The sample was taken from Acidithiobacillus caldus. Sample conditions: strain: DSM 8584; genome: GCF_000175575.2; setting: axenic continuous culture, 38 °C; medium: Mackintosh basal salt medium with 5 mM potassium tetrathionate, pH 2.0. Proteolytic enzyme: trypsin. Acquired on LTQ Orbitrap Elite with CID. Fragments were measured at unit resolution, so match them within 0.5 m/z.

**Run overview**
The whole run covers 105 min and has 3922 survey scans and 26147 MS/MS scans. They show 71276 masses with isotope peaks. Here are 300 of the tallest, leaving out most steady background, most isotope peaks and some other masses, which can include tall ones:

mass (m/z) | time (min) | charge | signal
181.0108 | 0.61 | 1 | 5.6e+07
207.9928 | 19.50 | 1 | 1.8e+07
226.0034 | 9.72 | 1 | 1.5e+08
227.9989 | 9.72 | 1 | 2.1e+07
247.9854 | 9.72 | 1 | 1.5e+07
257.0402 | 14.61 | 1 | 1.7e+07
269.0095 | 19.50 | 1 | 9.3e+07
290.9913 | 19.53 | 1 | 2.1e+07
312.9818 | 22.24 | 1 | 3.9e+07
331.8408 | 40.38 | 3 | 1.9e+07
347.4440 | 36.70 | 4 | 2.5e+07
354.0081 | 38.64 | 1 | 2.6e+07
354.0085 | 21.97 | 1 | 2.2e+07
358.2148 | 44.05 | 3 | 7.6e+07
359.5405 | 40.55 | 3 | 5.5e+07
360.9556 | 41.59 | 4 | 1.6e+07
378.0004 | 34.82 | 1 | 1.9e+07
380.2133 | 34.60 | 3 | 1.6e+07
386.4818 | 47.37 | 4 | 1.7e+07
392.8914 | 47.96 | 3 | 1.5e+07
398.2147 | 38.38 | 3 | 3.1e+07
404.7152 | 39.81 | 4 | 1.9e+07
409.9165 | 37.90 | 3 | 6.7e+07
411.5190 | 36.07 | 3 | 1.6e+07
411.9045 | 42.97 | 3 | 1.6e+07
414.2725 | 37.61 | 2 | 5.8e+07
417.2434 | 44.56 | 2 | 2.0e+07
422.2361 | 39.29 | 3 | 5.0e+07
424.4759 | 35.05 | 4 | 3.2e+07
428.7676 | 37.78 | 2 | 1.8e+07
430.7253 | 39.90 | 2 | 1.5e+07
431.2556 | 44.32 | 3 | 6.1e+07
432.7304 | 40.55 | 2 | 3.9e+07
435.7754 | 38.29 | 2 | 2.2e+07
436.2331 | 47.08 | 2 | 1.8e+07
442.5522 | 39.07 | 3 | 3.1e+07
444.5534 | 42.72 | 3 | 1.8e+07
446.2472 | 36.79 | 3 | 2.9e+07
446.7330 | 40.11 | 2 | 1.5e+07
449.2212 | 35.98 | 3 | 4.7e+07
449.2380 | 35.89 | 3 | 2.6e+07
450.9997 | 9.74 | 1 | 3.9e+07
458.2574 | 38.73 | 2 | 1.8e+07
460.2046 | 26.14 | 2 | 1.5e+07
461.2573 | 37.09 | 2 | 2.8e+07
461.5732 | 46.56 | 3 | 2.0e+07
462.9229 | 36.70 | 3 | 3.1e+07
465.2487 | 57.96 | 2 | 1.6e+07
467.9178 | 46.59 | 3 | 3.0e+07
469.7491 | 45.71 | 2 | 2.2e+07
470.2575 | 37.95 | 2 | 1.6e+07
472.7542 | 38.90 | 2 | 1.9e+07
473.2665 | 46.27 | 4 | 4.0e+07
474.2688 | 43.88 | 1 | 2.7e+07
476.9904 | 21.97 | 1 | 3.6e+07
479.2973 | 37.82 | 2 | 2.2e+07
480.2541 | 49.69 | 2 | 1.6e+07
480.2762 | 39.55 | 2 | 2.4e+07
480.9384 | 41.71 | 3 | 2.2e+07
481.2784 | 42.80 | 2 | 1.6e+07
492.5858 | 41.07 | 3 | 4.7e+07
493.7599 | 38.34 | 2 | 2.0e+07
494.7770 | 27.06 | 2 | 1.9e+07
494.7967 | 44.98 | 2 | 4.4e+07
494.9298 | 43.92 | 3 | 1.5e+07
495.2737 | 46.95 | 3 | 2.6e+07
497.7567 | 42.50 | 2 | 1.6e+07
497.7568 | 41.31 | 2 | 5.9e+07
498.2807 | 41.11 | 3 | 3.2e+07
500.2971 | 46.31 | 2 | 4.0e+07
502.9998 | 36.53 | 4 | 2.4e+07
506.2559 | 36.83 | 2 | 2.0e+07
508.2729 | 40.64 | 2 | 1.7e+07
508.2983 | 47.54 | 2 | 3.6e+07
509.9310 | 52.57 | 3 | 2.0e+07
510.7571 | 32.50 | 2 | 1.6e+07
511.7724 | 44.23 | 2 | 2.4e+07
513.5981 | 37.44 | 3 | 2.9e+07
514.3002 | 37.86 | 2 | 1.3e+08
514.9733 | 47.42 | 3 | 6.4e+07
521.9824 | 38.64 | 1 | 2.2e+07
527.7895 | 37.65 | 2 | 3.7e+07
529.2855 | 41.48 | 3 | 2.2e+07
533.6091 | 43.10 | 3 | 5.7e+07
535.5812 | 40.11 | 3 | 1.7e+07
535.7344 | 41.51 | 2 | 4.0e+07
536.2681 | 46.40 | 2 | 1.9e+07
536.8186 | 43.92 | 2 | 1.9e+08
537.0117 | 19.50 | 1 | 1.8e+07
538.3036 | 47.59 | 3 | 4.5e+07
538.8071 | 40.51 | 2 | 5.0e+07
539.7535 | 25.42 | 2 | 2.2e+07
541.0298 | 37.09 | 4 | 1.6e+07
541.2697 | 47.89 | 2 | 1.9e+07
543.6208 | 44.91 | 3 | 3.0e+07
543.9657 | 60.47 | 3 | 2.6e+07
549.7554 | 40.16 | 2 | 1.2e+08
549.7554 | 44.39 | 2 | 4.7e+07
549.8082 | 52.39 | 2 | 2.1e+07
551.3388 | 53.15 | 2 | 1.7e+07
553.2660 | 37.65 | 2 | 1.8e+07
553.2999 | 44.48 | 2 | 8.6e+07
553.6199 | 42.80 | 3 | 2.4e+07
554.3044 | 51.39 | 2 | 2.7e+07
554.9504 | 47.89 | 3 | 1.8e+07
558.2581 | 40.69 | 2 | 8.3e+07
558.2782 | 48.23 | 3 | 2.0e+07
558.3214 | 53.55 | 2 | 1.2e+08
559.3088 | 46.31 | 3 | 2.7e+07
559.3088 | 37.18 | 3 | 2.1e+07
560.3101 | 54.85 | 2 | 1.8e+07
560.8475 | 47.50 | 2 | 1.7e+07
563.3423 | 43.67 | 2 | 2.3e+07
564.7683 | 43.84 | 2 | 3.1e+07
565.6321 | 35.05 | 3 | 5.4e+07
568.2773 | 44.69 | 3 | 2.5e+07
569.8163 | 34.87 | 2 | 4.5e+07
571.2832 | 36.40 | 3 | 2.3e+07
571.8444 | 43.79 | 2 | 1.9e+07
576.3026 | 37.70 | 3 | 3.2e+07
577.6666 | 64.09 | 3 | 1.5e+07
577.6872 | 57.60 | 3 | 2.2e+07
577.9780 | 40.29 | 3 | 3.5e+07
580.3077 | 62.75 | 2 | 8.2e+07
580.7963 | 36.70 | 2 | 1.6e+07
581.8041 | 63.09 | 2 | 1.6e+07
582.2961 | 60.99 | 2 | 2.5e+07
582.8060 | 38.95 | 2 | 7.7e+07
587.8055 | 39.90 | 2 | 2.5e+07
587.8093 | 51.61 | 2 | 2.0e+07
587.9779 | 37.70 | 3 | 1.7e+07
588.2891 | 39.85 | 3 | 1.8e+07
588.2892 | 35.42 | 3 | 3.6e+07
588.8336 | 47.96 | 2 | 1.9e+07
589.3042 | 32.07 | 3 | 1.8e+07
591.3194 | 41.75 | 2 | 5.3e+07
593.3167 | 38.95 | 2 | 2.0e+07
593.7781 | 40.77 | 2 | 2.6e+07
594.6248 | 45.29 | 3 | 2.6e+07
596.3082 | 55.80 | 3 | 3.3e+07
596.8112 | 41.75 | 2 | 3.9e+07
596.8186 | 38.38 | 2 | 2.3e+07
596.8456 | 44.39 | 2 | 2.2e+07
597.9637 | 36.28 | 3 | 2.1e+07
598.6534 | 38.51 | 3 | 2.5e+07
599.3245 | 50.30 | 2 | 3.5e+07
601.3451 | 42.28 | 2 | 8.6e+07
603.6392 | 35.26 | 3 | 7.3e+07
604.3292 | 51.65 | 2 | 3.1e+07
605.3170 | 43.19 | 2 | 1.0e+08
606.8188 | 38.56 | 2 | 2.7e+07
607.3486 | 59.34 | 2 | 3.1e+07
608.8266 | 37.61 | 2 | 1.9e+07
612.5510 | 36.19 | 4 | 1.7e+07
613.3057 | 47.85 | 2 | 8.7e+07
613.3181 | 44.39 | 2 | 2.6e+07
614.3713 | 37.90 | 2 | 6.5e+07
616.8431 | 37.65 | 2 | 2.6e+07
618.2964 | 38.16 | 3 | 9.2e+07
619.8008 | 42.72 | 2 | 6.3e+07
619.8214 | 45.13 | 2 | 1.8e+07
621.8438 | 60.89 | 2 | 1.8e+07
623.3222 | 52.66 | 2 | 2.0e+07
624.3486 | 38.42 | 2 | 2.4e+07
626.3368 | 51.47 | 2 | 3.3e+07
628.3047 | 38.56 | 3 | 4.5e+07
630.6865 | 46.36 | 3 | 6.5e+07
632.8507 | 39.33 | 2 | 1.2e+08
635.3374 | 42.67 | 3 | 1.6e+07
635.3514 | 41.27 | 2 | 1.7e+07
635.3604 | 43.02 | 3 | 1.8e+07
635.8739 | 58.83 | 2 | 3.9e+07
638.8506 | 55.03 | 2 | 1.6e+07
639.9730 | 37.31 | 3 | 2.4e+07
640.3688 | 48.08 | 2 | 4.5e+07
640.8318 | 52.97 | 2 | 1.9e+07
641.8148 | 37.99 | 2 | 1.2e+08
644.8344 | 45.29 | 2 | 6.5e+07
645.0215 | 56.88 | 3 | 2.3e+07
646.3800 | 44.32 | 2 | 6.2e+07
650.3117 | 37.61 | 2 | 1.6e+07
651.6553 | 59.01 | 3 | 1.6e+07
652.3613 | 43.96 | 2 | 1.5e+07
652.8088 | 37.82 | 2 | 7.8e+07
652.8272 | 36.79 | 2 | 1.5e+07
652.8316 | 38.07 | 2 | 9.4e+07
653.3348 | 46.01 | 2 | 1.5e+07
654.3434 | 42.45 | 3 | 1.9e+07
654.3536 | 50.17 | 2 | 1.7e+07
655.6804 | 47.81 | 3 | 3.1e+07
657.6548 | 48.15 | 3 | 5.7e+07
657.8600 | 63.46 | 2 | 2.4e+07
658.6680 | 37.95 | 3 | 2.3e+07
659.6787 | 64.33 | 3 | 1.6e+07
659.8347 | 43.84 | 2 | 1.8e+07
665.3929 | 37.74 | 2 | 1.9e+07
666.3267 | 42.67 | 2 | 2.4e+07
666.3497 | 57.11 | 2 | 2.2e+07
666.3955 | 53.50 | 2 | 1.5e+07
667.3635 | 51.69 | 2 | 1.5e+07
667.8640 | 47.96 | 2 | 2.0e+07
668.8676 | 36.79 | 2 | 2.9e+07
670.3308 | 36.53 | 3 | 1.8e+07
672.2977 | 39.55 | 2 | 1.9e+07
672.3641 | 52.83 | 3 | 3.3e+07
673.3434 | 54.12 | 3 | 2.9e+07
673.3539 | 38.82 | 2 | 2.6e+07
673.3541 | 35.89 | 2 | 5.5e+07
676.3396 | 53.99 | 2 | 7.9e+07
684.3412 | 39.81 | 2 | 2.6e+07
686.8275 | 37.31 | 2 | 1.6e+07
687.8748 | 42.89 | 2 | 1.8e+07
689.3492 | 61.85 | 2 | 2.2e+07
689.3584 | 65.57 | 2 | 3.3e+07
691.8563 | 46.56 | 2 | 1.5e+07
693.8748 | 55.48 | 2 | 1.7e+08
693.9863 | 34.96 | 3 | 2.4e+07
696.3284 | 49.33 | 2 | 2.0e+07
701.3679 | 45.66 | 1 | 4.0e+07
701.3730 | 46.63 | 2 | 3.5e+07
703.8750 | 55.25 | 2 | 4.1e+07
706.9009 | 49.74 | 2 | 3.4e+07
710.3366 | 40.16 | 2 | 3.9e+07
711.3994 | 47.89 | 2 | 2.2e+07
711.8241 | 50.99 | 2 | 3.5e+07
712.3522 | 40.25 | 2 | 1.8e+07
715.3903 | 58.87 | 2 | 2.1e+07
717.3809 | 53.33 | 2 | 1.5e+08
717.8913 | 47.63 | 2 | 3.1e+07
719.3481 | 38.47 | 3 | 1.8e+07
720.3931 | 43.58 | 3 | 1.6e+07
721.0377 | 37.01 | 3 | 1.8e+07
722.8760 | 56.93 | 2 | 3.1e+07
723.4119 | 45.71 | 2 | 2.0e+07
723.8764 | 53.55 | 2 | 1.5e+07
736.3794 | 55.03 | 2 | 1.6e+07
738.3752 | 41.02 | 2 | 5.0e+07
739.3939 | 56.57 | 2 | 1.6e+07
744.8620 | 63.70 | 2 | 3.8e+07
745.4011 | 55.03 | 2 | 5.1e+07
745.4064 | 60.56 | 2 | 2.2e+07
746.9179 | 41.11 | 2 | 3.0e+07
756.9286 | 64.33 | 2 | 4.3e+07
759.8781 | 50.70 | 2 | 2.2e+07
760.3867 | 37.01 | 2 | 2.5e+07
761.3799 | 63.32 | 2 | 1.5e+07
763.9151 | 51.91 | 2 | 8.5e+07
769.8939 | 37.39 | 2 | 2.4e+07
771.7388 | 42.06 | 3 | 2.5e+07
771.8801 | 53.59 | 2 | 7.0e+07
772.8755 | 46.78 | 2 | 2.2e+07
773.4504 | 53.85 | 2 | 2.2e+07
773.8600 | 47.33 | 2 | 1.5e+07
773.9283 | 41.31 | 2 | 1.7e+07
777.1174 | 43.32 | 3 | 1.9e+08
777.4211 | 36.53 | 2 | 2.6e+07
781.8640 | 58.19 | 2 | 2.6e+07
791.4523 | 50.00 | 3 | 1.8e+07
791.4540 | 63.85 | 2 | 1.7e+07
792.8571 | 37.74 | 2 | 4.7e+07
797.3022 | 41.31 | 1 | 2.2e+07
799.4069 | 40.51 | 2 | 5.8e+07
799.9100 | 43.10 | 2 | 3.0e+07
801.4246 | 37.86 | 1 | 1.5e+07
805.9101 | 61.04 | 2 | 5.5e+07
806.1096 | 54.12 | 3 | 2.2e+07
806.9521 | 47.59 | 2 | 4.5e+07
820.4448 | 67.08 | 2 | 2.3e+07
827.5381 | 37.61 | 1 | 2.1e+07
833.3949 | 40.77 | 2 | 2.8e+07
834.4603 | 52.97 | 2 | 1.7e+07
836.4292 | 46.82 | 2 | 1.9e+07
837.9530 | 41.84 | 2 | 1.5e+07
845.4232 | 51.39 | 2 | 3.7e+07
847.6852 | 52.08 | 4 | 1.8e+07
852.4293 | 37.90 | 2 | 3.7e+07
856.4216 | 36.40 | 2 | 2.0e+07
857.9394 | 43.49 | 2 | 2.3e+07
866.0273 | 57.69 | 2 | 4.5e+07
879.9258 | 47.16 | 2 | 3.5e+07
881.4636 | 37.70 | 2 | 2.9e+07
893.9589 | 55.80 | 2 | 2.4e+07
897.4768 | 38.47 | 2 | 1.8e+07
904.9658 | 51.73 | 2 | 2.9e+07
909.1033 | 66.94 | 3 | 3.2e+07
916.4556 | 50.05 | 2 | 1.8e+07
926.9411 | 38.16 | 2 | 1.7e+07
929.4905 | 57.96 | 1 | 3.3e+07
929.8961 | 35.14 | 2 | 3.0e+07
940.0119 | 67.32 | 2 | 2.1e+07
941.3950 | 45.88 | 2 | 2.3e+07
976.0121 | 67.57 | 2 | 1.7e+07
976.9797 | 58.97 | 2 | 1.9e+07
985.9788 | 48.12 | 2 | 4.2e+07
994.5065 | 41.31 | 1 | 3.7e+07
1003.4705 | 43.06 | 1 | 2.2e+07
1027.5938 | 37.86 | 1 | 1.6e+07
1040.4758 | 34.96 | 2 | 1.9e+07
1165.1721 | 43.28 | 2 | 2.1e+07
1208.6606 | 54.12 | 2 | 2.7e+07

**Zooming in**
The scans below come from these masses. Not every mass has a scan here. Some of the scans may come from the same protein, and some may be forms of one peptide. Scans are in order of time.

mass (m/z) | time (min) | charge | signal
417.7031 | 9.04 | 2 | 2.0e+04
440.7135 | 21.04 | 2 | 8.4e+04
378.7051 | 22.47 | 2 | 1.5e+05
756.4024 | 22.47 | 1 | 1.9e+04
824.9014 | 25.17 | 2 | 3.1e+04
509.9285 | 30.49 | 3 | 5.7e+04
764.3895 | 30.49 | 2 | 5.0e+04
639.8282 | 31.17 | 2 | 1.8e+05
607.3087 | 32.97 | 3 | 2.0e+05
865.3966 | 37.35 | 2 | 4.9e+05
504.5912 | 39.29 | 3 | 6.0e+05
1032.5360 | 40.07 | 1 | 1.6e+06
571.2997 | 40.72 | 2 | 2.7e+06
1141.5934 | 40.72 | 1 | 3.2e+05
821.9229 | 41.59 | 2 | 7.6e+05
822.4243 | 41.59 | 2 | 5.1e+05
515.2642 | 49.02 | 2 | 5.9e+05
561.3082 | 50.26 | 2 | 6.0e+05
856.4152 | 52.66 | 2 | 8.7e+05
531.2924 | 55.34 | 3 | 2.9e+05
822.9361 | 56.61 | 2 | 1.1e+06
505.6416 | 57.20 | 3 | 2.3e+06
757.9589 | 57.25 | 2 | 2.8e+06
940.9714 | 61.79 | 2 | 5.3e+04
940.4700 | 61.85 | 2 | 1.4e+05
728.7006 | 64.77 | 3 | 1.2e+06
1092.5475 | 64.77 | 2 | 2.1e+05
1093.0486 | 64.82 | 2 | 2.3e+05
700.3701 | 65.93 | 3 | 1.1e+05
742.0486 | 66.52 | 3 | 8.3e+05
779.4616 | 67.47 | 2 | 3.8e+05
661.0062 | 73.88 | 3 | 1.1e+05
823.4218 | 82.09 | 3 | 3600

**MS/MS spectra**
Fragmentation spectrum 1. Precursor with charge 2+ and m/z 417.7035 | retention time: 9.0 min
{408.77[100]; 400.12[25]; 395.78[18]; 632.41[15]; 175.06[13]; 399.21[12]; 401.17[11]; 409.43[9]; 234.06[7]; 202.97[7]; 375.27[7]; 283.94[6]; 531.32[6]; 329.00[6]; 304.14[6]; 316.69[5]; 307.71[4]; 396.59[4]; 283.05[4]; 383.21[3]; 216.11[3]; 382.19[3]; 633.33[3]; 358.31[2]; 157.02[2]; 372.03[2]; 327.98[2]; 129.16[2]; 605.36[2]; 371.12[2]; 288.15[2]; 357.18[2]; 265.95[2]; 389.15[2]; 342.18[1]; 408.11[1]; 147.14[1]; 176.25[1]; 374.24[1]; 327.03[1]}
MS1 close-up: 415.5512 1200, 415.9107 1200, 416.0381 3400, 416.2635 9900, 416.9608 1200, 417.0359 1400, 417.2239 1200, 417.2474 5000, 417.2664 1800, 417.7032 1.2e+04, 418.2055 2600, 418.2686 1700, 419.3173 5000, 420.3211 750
Leading candidate: SDTLNER (confidence 98%)
Assignments: 632.41 (y5), 316.69 (y5²⁺), 202.97 (b2), 400.12 (y3-H2O), 399.21 (b4-H2O), 175.06 (y1 or a2), 408.77 (p-H2O²⁺), 633.33 (y5 iso1)

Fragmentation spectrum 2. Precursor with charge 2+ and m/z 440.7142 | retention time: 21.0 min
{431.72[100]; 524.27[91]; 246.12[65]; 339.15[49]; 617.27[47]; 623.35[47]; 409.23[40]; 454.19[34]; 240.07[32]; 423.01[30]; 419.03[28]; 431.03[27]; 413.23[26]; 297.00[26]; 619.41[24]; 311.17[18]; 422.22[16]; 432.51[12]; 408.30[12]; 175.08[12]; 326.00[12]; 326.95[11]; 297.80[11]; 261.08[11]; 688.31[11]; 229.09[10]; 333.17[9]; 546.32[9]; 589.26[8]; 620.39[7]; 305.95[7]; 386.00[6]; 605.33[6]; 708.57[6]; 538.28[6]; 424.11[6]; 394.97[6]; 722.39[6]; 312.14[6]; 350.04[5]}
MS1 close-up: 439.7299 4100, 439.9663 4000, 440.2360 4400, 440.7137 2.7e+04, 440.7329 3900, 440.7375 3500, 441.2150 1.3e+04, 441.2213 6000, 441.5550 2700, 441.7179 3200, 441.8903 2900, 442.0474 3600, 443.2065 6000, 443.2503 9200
Leading candidate: EQVDYAR (confidence 98%)
Assignments: 175.08 (y1), 246.12 (y2), 409.23 (y3), 524.27 (y4), 623.35 (y5), 229.09 (y2-NH3), 605.33 (y5-H2O), 240.07 (b2-H2O), 339.15 (b3-H2O), 454.19 (b4-H2O), 617.27 (b5-H2O), 688.31 (b6-H2O), 431.72 (p-H2O²⁺)

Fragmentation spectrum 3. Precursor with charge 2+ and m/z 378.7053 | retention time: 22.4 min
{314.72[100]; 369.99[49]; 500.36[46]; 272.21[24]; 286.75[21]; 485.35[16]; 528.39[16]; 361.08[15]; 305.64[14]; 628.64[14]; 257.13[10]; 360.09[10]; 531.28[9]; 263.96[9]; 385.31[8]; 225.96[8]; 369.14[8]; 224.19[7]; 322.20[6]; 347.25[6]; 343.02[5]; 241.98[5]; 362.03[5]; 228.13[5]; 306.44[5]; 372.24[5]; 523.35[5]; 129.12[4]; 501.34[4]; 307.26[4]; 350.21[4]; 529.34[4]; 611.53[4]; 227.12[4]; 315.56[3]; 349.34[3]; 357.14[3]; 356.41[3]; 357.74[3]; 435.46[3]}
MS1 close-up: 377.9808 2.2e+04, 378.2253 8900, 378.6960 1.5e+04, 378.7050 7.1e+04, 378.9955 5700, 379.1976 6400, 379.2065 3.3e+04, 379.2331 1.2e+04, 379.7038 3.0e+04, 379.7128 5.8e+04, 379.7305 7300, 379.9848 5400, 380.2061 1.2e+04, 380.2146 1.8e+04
Leading candidate: GAQDLPR (confidence 99%)
Assignments: 272.21 (y2), 385.31 (y3), 500.36 (y4), 314.72 (y5²⁺), 350.21 (y6²⁺), 129.12 (b2), 257.13 (b3), 372.24 (b4), 485.35 (b5), 369.99 (p-H2O²⁺), 501.34 (y4 iso1)

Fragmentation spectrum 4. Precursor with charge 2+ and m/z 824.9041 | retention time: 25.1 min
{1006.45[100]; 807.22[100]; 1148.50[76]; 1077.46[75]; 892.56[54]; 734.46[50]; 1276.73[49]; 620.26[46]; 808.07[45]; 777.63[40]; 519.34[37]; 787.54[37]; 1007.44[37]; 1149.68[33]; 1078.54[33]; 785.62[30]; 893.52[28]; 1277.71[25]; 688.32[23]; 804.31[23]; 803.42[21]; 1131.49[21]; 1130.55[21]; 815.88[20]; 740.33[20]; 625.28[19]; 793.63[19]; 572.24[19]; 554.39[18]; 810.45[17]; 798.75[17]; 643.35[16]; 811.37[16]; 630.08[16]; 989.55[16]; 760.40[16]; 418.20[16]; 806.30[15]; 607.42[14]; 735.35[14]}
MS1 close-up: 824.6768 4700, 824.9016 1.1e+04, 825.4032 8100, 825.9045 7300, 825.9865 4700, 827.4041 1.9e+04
Leading candidate: TTAVQAANASNTTQDR (confidence 99%)
Assignments: 418.20 (y3), 519.34 (y4), 620.26 (y5), 734.46 (y6), 892.56 (y8), 1006.45 (y9), 1077.46 (y10), 1148.50 (y11), 1276.73 (y12), 688.32 (y13²⁺), 572.24 (b6), 643.35 (b7), 1130.55 (b12), 803.42 (y7-H2O), 804.31 (y7-NH3), 1131.49 (y11-NH3), 554.39 (b6-H2O), 625.28 (b7-H2O), 740.33 (b8-NH3), 810.45 (b9-H2O), 815.88 (p-H2O²⁺), 735.35 (y6 iso1), 893.52 (y8 iso1), 1007.44 (y9 iso1), 1078.54 (y10 iso1), 1149.68 (y11 iso1), 1277.71 (y12 iso1)

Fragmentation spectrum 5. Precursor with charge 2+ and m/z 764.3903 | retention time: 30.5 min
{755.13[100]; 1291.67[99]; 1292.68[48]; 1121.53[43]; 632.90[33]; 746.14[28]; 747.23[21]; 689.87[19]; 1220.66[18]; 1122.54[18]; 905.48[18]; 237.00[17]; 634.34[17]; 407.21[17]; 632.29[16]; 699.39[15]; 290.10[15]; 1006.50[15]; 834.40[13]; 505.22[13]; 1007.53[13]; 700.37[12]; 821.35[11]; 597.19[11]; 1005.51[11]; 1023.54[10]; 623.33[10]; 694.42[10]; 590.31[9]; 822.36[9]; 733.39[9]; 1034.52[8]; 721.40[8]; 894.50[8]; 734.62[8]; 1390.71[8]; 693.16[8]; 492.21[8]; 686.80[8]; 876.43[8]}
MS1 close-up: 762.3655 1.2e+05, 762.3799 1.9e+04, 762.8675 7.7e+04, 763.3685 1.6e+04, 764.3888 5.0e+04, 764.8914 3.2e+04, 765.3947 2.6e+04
Leading candidate: HVAVSEATVETQEK (confidence 99%)
Assignments: 505.22 (y4), 634.34 (y5), 733.39 (y6), 834.40 (y7), 905.48 (y8), 1034.52 (y9), 1121.53 (y10), 1220.66 (y11), 1291.67 (y12), 1390.71 (y13), 237.00 (b2), 407.21 (b4), 623.33 (b6), 694.42 (b7), 894.50 (b9), 1023.54 (b10), 686.80 (y13-H2O²⁺), 290.10 (b3-H2O), 876.43 (b9-H2O), 1005.51 (b10-H2O), 755.13 (p-H2O²⁺), 1122.54 (y10 iso1), 1292.68 (y12 iso1)

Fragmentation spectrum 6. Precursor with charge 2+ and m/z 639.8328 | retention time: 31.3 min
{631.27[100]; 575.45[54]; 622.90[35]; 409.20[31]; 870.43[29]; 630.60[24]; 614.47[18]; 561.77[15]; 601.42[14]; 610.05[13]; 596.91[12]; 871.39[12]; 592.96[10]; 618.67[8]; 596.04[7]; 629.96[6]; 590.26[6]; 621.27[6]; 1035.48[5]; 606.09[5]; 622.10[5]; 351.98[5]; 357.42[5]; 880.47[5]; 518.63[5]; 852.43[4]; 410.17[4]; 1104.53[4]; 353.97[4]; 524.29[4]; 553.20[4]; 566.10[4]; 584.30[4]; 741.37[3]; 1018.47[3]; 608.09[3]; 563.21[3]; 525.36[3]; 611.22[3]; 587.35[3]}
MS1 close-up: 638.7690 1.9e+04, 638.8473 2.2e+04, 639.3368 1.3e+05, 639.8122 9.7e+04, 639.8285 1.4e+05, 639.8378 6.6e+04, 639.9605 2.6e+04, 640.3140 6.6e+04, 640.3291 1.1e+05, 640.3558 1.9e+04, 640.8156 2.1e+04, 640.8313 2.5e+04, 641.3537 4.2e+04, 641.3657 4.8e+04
Leading candidate: ELREQVDYAR (confidence 90%)
Assignments: 409.20 (y3), 524.29 (y4), 880.47 (y7), 575.45 (y9²⁺), 870.43 (b7), 1104.53 (b9), 1018.47 (y8-H2O), 852.43 (b7-H2O), 631.27 (p-H2O²⁺), 410.17 (y3 iso1), 871.39 (b7 iso1)

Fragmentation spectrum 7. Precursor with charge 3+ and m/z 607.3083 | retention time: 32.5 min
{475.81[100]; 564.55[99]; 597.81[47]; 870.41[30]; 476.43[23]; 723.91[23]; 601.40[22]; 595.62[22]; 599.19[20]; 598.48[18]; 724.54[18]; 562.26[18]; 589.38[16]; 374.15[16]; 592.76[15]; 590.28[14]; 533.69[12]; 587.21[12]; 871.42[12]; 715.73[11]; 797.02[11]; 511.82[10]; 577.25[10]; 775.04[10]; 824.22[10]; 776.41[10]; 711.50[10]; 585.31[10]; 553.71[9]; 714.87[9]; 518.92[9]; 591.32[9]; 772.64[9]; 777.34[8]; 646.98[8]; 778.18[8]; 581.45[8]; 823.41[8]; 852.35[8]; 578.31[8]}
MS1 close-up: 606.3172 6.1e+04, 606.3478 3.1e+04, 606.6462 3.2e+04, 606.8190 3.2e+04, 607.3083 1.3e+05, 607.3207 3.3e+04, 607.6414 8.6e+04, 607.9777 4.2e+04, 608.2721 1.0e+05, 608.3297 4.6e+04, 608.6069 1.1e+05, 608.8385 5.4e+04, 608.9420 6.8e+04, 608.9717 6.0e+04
Leading candidate: ELREQVDYARADAQR (confidence 90%)
Assignments: 374.15 (y3), 475.81 (y8²⁺), 646.98 (y11²⁺), 711.50 (y12²⁺), 564.55 (y14³⁺), 870.41 (b7), 723.91 (b12²⁺), 823.41 (b14²⁺), 852.35 (b7-H2O), 601.40 (p-H2O³⁺), 871.42 (b7 iso1)

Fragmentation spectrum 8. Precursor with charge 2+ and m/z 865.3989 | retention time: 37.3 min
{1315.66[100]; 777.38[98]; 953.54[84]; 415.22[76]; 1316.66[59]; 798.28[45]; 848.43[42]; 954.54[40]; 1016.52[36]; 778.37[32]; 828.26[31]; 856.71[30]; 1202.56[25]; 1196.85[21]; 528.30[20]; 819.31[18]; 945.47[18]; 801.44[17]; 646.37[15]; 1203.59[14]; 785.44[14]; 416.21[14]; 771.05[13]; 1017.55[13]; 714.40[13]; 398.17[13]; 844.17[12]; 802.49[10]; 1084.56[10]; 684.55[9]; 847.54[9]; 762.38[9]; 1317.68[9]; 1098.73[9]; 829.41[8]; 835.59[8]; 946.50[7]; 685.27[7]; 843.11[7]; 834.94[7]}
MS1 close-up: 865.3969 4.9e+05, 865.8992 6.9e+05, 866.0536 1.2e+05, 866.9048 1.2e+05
Leading candidate: SRDEGTMPAAGELPQNG (confidence 99%)
Assignments: 415.22 (y4), 714.40 (y7), 785.44 (y8), 953.54 (y10), 1084.56 (y11), 646.37 (b6), 777.38 (b7), 945.47 (b9), 1016.52 (b10), 1202.56 (b12), 1315.66 (b13), 771.05 (b15²⁺), 828.26 (b16²⁺), 398.17 (y4-NH3), 528.30 (y5 or b5-NH3), 856.71 (p-H2O²⁺), 416.21 (y4 iso1), 778.37 (b7 iso1), 946.50 (b9 iso1), 954.54 (y10 iso1), 1017.55 (b10 iso1), 1203.59 (b12 iso1), 1316.66 (b13 iso1)

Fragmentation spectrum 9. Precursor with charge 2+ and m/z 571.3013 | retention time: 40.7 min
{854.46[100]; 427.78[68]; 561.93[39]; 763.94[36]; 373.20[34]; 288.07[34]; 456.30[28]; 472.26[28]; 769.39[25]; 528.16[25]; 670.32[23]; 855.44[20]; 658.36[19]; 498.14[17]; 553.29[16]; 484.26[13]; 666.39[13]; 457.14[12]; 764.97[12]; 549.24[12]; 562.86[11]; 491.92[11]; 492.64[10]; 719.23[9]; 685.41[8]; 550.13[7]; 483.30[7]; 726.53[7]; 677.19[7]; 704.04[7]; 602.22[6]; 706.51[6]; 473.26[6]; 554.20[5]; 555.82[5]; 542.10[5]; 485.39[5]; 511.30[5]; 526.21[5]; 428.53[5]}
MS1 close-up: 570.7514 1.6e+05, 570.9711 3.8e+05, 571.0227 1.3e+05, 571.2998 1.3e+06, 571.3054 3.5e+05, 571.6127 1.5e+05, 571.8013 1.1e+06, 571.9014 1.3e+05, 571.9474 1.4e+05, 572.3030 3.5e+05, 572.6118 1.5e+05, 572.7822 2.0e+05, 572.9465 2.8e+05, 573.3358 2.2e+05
Leading candidate: TGEPVWVPEK (confidence 99%)
Assignments: 373.20 (y3), 472.26 (y4), 658.36 (y5), 854.46 (y7), 427.78 (y7²⁺), 288.07 (b3), 484.26 (b5), 670.32 (b6), 769.39 (b7), 483.30 (y8-H2O²⁺), 561.93 (p-H2O²⁺), 473.26 (y4 iso1), 485.39 (b5 iso1), 855.44 (y7 iso1)

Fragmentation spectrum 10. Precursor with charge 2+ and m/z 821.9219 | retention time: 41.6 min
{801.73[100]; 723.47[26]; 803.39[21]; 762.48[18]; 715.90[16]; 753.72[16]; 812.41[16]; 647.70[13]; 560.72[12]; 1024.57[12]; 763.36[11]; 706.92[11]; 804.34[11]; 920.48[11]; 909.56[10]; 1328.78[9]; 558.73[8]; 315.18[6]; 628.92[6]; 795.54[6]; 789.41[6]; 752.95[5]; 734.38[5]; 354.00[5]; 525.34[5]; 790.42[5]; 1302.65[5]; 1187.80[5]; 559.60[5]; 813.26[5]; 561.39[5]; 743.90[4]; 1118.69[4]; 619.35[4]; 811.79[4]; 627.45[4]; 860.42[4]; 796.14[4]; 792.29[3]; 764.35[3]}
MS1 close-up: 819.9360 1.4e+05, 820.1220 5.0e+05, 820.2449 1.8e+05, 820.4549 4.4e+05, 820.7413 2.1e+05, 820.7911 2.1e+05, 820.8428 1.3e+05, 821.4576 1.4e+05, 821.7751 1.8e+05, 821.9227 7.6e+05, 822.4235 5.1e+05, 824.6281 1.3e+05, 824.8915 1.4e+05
Leading candidate: LVQDYDGEPTPLPAK (confidence 99%)
Assignments: 315.18 (y3), 525.34 (y5), 723.47 (y7), 909.56 (y9), 1024.57 (y10), 1302.65 (y12), 715.90 (y13²⁺), 619.35 (b5), 734.38 (b6), 920.48 (b8), 1118.69 (b10), 1328.78 (b12), 706.92 (y13-H2O²⁺)

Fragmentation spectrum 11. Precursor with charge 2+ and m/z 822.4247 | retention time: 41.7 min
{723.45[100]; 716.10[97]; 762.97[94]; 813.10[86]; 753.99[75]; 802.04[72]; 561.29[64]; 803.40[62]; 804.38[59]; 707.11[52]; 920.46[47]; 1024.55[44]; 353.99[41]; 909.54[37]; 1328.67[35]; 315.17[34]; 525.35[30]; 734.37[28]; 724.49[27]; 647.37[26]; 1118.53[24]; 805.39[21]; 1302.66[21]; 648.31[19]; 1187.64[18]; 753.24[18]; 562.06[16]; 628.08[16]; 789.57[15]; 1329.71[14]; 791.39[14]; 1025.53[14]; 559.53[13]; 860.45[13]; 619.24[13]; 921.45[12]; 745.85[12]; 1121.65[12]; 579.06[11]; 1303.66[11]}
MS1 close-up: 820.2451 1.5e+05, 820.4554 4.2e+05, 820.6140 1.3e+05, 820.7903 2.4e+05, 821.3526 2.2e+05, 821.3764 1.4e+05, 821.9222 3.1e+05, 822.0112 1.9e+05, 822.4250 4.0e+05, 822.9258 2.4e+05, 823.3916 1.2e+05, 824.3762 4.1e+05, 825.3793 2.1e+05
Leading candidate: LVQDYDGEPTPLPAK via the M+1 peak (confidence 99%)
Assignments: 315.17 (y3), 525.35 (y5), 723.45 (y7), 909.54 (y9), 1024.55 (y10), 1187.64 (y11), 1302.66 (y12), 716.10 (y13²⁺), 619.24 (b5), 734.37 (b6), 791.39 (b7), 920.46 (b8), 1118.53 (b10), 1328.67 (b12), 813.10 (p-H2O²⁺), 724.49 (y7 iso1), 921.45 (b8 iso1), 1025.53 (y10 iso1), 1303.66 (y12 iso1), 1329.71 (b12 iso1)

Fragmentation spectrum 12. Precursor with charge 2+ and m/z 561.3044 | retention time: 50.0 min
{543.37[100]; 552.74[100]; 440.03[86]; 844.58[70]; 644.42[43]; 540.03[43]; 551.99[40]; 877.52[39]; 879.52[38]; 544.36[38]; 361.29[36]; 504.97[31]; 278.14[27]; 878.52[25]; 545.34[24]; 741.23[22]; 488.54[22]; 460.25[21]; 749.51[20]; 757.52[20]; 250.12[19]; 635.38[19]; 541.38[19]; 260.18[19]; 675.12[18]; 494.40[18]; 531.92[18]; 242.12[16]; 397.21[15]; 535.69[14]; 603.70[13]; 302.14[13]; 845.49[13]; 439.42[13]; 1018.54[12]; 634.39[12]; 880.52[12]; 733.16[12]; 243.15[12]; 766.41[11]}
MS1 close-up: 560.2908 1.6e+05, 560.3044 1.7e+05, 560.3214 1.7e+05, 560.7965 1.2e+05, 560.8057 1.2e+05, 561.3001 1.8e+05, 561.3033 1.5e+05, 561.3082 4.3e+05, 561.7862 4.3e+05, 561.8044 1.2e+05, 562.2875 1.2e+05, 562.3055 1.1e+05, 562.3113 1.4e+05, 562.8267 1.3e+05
Leading candidate: NYSIVDAIAR (confidence 90%)
Assignments: 545.34 (y5), 644.42 (y6), 757.52 (y7), 844.58 (y8), 278.14 (b2), 260.18 (b2-H2O), 460.25 (b4-H2O), 250.12 (a2), 552.74 (p-H2O²⁺), 845.49 (y8 iso1)

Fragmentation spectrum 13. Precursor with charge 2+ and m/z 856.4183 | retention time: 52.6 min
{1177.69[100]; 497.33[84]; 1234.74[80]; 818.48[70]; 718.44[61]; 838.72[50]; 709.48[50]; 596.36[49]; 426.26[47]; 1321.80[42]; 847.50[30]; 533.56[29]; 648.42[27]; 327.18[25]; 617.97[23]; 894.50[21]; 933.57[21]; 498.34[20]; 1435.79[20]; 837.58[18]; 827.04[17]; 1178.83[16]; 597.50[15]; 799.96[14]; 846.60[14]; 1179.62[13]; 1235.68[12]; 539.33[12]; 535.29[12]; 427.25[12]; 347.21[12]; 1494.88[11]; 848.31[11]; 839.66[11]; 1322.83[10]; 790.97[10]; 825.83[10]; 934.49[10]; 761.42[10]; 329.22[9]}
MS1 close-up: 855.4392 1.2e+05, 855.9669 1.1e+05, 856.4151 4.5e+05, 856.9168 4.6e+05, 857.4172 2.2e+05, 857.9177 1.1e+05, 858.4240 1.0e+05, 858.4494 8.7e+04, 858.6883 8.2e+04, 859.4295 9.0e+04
Leading candidate: LYNSGPFDGLDSVEAK (confidence 99%)
Assignments: 347.21 (y3), 533.56 (y5), 648.42 (y6), 818.48 (y8), 933.57 (y9), 1177.69 (y11), 1234.74 (y12), 617.97 (y12²⁺), 1321.80 (y13), 1435.79 (y14), 718.44 (y14²⁺), 799.96 (y15²⁺), 535.29 (b5), 894.50 (b8), 1494.88 (b14), 329.22 (y3-H2O), 709.48 (y14-H2O²⁺), 790.97 (y15-H2O²⁺), 761.42 (b7-H2O or y7), 847.50 (p-H2O²⁺), 1178.83 (y11 iso1), 1235.68 (y12 iso1), 1322.83 (y13 iso1)

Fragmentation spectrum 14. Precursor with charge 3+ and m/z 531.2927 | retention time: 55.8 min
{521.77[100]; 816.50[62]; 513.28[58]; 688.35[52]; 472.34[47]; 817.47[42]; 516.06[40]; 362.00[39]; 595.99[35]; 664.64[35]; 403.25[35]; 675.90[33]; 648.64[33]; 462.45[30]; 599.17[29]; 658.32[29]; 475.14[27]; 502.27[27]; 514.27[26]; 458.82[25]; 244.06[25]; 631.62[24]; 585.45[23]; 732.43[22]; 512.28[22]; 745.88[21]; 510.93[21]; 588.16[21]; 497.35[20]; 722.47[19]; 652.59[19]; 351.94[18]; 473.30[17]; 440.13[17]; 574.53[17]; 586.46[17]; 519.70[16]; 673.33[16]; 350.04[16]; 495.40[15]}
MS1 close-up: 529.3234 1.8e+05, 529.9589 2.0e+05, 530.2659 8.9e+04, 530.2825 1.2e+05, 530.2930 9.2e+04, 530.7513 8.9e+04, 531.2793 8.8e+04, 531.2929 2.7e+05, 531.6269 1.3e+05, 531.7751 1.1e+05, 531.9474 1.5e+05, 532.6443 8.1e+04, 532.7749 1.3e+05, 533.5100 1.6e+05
Leading candidate: not identified

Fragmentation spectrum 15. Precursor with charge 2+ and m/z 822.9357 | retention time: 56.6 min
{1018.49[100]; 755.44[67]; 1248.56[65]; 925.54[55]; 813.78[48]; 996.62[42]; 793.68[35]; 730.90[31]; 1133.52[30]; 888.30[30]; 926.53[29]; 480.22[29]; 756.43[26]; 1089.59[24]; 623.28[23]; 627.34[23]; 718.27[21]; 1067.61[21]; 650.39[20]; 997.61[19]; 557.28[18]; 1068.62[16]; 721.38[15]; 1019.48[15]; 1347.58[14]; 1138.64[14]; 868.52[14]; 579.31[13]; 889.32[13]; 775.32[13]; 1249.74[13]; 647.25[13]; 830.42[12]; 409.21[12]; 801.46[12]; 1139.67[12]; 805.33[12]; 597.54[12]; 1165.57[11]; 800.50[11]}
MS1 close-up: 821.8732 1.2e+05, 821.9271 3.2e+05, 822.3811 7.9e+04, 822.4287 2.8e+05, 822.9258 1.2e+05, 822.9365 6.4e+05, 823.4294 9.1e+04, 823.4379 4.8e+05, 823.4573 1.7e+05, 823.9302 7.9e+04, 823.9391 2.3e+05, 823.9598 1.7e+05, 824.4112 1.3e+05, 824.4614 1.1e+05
Leading candidate: LALVDDPEAAAVAYAR (confidence 99%)
Assignments: 409.21 (y3), 480.22 (y4), 579.31 (y5), 650.39 (y6), 721.38 (y7), 1018.49 (y10), 1133.52 (y11), 1248.56 (y12), 1347.58 (y13), 730.90 (y14²⁺), 627.34 (b6), 1165.57 (b12), 813.78 (p-H2O²⁺), 1019.48 (y10 iso1), 1249.74 (y12 iso1)

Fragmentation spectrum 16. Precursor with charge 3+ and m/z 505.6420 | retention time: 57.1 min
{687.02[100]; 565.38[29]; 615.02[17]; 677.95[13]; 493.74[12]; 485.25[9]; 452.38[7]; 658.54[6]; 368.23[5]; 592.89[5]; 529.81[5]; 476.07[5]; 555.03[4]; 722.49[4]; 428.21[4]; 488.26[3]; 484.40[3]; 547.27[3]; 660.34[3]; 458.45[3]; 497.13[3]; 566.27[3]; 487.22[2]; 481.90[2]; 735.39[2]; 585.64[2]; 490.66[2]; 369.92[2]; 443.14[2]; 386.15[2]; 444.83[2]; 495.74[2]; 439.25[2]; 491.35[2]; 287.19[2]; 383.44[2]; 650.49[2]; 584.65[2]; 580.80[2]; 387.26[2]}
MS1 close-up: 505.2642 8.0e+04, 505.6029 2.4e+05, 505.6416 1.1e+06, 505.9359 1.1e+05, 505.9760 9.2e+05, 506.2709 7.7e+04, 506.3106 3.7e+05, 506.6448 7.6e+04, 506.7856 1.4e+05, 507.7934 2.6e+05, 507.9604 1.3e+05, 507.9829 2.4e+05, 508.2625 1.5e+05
Leading candidate: AAGSVAPLLGLPIAHK (confidence 99%)
Assignments: 735.39 (y7), 529.81 (y10²⁺), 615.02 (y12²⁺), 658.54 (y13²⁺), 687.02 (y14²⁺), 722.49 (y15²⁺), 547.27 (y5-H2O), 660.34 (y6-H2O), 677.95 (y14-H2O²⁺), 565.38 (y5 or y11²⁺)

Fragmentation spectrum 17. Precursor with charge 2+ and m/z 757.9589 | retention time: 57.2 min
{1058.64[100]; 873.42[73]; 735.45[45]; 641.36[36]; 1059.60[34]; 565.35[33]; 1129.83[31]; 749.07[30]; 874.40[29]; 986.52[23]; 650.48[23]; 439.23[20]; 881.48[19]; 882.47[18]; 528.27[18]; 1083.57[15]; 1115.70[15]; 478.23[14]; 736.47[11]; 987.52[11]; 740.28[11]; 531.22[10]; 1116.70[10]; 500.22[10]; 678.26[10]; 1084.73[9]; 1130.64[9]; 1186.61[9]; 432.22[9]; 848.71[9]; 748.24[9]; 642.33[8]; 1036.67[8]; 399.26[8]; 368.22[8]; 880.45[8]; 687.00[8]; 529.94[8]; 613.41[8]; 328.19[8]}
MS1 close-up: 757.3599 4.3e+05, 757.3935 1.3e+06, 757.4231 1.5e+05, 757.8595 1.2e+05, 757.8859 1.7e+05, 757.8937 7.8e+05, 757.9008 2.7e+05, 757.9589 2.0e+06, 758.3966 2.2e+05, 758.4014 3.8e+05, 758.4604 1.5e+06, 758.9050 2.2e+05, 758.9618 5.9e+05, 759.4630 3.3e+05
The same neutral mass as scan 16, in a different charge state and at about the same time. Shared peaks include that scan's y7, y10²⁺ and y14²⁺.
Leading candidate: AAGSVAPLLGLPIAHK (confidence 90%)
Assignments: 565.35 (y5), 735.45 (y7), 1058.64 (y10), 529.94 (y10²⁺), 1129.83 (y11), 687.00 (y14²⁺), 368.22 (b5-H2O), 439.23 (b6-H2O), 749.07 (p-H2O²⁺), 736.47 (y7 iso1), 1059.60 (y10 iso1), 1130.64 (y11 iso1)

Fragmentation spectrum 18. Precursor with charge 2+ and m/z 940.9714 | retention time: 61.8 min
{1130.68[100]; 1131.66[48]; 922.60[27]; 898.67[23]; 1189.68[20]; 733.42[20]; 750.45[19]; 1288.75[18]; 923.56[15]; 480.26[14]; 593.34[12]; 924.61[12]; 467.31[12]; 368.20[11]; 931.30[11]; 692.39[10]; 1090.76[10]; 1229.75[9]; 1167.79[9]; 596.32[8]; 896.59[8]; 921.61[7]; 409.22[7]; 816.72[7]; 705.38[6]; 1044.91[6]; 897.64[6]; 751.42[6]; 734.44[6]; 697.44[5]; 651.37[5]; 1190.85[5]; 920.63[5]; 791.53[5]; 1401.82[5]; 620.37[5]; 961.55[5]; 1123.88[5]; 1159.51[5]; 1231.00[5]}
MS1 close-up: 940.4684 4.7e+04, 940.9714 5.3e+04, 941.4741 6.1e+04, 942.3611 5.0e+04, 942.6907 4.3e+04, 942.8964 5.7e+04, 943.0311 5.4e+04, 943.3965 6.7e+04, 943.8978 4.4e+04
Leading candidate: MLENYVPPFDATVVER via the M+1 peak (confidence 60%)
Assignments: 1130.68 (y10), 1229.75 (y11), 651.37 (b5), 750.45 (b6), 733.42 (b6-NH3), 1189.68 (b10-NH3), 931.30 (p-H2O²⁺), 734.44 (b6-NH3 iso1), 751.42 (b6 iso1), 1131.66 (y10 iso1), 1190.85 (b10-NH3 iso1)

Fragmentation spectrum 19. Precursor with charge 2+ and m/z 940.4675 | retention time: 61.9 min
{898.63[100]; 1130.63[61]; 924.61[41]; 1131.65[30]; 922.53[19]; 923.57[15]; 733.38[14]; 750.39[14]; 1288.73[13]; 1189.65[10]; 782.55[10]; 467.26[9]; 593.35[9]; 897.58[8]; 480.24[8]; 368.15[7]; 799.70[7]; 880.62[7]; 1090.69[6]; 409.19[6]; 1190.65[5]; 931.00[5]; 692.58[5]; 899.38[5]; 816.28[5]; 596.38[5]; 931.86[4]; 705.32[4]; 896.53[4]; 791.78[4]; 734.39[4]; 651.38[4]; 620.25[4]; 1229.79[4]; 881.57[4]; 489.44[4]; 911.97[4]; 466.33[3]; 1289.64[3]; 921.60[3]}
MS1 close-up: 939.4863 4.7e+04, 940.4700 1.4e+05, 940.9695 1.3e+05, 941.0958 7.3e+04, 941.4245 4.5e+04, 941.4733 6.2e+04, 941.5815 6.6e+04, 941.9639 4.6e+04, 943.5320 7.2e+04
Leading candidate: MLENYVPPFDATVVER (confidence 50%)
Assignments: 1130.63 (y10), 1229.79 (y11), 651.38 (b5), 750.39 (b6), 733.38 (b6-NH3), 1189.65 (b10-NH3), 734.39 (b6-NH3 iso1), 1131.65 (y10 iso1), 1190.65 (b10-NH3 iso1)

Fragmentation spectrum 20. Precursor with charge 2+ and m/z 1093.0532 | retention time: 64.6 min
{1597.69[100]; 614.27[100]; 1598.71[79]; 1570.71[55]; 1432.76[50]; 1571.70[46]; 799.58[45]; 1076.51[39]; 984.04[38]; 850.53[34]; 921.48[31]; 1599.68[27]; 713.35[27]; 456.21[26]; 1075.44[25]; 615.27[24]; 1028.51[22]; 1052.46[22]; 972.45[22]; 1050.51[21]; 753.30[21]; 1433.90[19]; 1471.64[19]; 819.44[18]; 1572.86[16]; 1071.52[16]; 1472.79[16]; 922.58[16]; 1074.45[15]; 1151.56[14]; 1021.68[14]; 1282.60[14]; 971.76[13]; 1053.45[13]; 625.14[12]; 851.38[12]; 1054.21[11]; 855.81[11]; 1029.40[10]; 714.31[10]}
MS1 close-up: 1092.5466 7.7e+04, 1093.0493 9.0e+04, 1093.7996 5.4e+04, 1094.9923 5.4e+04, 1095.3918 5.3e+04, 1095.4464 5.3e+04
Leading candidate: LQTMLPSMMVMAHVPVNER via the M+1 peak (confidence 99%)
Assignments: 614.27 (y5), 713.35 (y6), 850.53 (y7), 921.48 (y8), 1052.46 (y9), 1151.56 (y10), 1282.60 (y11), 1597.69 (y14), 799.58 (y14²⁺), 855.81 (y15²⁺), 972.45 (y17²⁺), 1471.64 (b13), 1570.71 (b14), 456.21 (b4-H2O), 753.30 (b7-H2O), 615.27 (y5 iso1), 714.31 (y6 iso1), 851.38 (y7 iso1), 922.58 (y8 iso1), 1053.45 (y9 iso1), 1472.79 (b13 iso1), 1571.70 (b14 iso1), 1598.71 (y14 iso1)

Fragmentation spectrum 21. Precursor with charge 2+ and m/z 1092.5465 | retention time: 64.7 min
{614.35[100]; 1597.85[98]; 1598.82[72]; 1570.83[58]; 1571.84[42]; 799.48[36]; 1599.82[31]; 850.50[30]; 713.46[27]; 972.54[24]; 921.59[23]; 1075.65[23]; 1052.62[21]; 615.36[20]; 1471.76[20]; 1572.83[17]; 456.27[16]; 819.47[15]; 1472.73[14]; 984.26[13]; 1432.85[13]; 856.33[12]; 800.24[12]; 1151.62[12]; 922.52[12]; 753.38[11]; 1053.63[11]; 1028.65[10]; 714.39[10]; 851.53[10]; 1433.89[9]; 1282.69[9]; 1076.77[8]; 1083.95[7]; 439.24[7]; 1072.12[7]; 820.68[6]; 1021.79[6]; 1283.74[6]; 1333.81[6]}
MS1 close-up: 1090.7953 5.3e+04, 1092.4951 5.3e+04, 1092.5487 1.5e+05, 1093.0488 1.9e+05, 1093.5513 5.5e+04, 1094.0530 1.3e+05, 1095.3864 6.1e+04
Leading candidate: LQTMLPSMMVMAHVPVNER (confidence 99%)
Assignments: 614.35 (y5), 713.46 (y6), 850.50 (y7), 921.59 (y8), 1052.62 (y9), 1151.62 (y10), 1282.69 (y11), 1597.85 (y14), 799.48 (y14²⁺), 856.33 (y15²⁺), 1471.76 (b13), 1570.83 (b14), 456.27 (b4-H2O), 753.38 (b7-H2O), 615.36 (y5 iso1), 714.39 (y6 iso1), 851.53 (y7 iso1), 922.52 (y8 iso1), 1053.63 (y9 iso1), 1283.74 (y11 iso1), 1472.73 (b13 iso1), 1571.84 (b14 iso1), 1598.82 (y14 iso1)

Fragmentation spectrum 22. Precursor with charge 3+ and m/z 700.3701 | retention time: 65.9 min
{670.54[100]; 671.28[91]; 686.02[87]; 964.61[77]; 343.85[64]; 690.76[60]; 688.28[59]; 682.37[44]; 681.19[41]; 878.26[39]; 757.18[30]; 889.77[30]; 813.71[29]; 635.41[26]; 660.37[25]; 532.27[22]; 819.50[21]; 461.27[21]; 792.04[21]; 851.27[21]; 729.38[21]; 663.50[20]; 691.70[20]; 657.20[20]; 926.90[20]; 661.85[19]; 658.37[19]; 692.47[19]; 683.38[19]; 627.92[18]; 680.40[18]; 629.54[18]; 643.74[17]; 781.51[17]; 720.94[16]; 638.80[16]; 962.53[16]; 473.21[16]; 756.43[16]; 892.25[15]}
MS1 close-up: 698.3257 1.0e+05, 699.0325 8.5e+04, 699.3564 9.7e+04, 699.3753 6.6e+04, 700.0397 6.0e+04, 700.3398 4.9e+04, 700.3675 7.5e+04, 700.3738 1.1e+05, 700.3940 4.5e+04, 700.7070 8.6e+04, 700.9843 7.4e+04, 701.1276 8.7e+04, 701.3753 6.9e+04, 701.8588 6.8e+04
Leading candidate: unknown

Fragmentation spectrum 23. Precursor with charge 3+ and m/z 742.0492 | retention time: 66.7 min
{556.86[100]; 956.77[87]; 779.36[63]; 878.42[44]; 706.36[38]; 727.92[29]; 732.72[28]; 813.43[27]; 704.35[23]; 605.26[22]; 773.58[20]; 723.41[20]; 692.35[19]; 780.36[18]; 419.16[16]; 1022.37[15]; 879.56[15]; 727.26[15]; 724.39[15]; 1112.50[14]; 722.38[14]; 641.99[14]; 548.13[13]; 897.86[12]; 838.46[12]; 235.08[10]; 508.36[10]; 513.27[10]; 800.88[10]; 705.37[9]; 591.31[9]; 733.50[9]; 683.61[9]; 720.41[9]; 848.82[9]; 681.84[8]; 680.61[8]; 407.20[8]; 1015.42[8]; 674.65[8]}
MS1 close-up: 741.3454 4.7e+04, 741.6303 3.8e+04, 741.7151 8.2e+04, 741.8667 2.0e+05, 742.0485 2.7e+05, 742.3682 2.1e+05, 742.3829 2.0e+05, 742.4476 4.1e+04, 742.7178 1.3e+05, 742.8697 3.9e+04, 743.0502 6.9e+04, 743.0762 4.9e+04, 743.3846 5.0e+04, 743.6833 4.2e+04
Leading candidate: SVLHPMGWDAFGLPAENAALK (confidence 60%)
Assignments: 813.43 (y8), 407.20 (y8²⁺), 722.38 (b7), 548.13 (b10²⁺), 706.36 (b13²⁺), 556.86 (y11-H2O²⁺), 674.65 (y19-NH3³⁺), 419.16 (b4-H2O), 704.35 (b7-H2O), 705.37 (b7-H2O iso1)

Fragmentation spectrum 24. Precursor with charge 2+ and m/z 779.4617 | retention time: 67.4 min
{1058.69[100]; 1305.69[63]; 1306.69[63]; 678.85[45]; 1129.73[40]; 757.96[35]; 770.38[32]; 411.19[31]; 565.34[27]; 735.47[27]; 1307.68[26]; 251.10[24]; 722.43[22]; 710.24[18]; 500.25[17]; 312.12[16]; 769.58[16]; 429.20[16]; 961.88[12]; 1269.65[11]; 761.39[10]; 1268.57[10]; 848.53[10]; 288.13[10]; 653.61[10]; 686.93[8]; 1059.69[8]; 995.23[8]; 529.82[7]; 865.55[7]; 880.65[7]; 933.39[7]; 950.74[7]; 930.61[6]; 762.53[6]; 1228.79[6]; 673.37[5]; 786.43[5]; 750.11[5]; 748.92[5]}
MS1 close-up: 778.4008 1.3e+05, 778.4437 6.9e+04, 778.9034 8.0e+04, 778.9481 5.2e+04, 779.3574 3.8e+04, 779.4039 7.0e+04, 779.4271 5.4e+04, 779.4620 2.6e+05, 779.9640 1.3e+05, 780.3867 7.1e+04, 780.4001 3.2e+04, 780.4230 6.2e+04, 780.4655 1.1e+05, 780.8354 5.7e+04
Against scan 16, the neutral mass is about 43.00 Da heavier. The peaks in common include scan 16's y7, y10²⁺, y14²⁺ and y15²⁺.
Leading candidate: [Carbamyl]-AAGSVAPLLGLPIAHK (confidence 85%)
Assignments: 565.34 (y5), 735.47 (y7), 848.53 (y8), 1058.69 (y10), 529.82 (y10²⁺), 1129.73 (y11), 1228.79 (y12), 686.93 (y14²⁺), 722.43 (y15²⁺), 429.20 (b5), 500.25 (b6), 710.24 (b8), 880.65 (b10), 312.12 (b4-H2O), 411.19 (b5-H2O), 770.38 (p-H2O²⁺), 1059.69 (y10 iso1)

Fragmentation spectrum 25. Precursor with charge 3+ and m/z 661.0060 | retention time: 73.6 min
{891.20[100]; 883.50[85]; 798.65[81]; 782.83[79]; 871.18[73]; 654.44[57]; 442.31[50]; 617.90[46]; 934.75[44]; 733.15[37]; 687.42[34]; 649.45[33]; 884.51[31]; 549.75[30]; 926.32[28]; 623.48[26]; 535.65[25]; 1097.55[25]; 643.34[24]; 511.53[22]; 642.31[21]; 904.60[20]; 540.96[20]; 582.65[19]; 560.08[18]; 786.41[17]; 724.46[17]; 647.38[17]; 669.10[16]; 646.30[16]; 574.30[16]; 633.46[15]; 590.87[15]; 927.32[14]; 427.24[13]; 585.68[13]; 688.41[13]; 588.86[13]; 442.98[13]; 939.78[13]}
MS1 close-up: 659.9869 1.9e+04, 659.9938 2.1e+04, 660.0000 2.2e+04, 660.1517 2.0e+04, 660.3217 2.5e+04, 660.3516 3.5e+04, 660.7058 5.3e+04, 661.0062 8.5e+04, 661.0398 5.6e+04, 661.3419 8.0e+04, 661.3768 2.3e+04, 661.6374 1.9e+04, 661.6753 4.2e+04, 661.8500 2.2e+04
Leading candidate: LSGQMQGVSQALHDFLLH (confidence 90%)
Assignments: 590.87 (y10²⁺), 669.10 (y12²⁺), 733.15 (y13²⁺), 798.65 (y14²⁺), 891.20 (y16²⁺), 934.75 (y17²⁺), 623.48 (y17³⁺), 904.60 (b17-H2O²⁺)

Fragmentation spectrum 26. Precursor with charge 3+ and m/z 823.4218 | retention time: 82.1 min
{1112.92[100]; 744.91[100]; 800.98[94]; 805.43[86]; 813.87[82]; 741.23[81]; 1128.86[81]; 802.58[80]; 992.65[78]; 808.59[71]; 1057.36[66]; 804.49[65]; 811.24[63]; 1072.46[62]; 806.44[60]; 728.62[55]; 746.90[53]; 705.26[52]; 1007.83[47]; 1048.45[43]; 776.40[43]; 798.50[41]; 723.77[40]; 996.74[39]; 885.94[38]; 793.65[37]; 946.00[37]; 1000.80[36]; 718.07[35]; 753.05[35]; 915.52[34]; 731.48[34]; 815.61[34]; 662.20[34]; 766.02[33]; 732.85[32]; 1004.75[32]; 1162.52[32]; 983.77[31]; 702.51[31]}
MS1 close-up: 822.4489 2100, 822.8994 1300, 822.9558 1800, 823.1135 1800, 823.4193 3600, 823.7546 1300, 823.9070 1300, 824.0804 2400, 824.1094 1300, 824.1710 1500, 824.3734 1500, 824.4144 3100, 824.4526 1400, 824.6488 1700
Leading candidate: VLLEEGYIAGIEDDEVGGHPSLR (confidence 90%)
Assignments: 741.23 (y14²⁺), 776.40 (y15²⁺), 1007.83 (y19²⁺), 1128.86 (y21²⁺), 804.49 (b7)

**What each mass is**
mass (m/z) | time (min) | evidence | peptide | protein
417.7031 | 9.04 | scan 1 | SDTLNER | leuS
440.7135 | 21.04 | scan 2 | EQVDYAR | Integration host factor subunit beta (A0A1E7YT16)
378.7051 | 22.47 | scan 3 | GAQDLPR | rpsH
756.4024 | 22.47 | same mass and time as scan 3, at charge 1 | GAQDLPR | rpsH
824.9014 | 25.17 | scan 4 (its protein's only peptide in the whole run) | TTAVQAANASNTTQDR | Flagellin (A0A1E7YPC9) (rests on one peptide)
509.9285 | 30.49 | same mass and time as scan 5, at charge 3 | HVAVSEATVETQEK | leuS
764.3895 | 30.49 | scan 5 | HVAVSEATVETQEK | leuS
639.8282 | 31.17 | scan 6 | ELREQVDYAR | Integration host factor subunit beta (A0A1E7YT16)
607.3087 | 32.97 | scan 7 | ELREQVDYARADAQR | Integration host factor subunit beta (A0A1E7YT16)
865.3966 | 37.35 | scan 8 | SRDEGTMPAAGELPQNG | Elongation factor-1 alpha (A0A1E7YM70)
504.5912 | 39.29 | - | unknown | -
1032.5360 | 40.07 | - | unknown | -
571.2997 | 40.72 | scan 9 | TGEPVWVPEK | Integration host factor subunit beta (A0A1E7YT16)
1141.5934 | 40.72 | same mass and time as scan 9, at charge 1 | TGEPVWVPEK | Integration host factor subunit beta (A0A1E7YT16)
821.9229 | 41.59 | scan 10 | LVQDYDGEPTPLPAK | leuS
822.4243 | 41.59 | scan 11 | LVQDYDGEPTPLPAK via the M+1 peak | leuS
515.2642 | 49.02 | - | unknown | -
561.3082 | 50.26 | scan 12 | NYSIVDAIAR | leuS
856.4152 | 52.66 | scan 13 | LYNSGPFDGLDSVEAK | leuS
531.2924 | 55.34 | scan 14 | unknown | -
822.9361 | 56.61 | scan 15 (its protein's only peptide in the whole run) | LALVDDPEAAAVAYAR | pgl (rests on one peptide)
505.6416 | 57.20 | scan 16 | AAGSVAPLLGLPIAHK | gatA
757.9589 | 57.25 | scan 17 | AAGSVAPLLGLPIAHK | gatA
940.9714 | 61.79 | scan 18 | MLENYVPPFDATVVER via the M+1 peak (uncertain) | gatA, if the peptide is right
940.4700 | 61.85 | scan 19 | MLENYVPPFDATVVER (only a guess) | gatA, if the peptide is right
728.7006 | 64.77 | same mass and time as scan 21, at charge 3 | LQTMLPSMMVMAHVPVNER | Elongation factor-1 alpha (A0A1E7YM70)
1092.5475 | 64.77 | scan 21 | LQTMLPSMMVMAHVPVNER | Elongation factor-1 alpha (A0A1E7YM70)
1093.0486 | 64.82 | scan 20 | LQTMLPSMMVMAHVPVNER via the M+1 peak | Elongation factor-1 alpha (A0A1E7YM70)
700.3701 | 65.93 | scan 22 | unknown | -
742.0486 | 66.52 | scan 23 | SVLHPMGWDAFGLPAENAALK (uncertain) | leuS, if the peptide is right
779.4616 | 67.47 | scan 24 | [Carbamyl]-AAGSVAPLLGLPIAHK | gatA
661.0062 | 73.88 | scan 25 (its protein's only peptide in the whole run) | LSGQMQGVSQALHDFLLH | Uncharacterized protein (A0A1E7Z1A2) (rests on one peptide)
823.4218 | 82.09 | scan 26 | VLLEEGYIAGIEDDEVGGHPSLR | rpsH

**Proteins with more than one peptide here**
- Scans 1, 5, 10, 11, 12 and 13: 5 peptides of Leucine--tRNA ligase (leuS, A0A1E7Z045). These scans cover residues 2-8, 60-69, 293-306, 387-402 and 642-656 of its 823 residues. Scan 23 may belong here too.
- Scans 2, 6, 7 and 9: 4 peptides of Integration host factor subunit beta (BAE27_06580, A0A1E7YT16). These scans cover residues 66-75 and 85-99 of its 99 residues.
- Scans 3 and 26: 2 peptides of Small ribosomal subunit protein uS8 (rpsH, A0A1E7YR32). These scans cover residues 39-61 and 89-95 of its 131 residues.
- Scans 8, 20 and 21: 2 peptides of Elongation factor-1 alpha (BAE27_09480, A0A1E7YM70). These scans cover residues 64-82 and 236-252 of its 252 residues.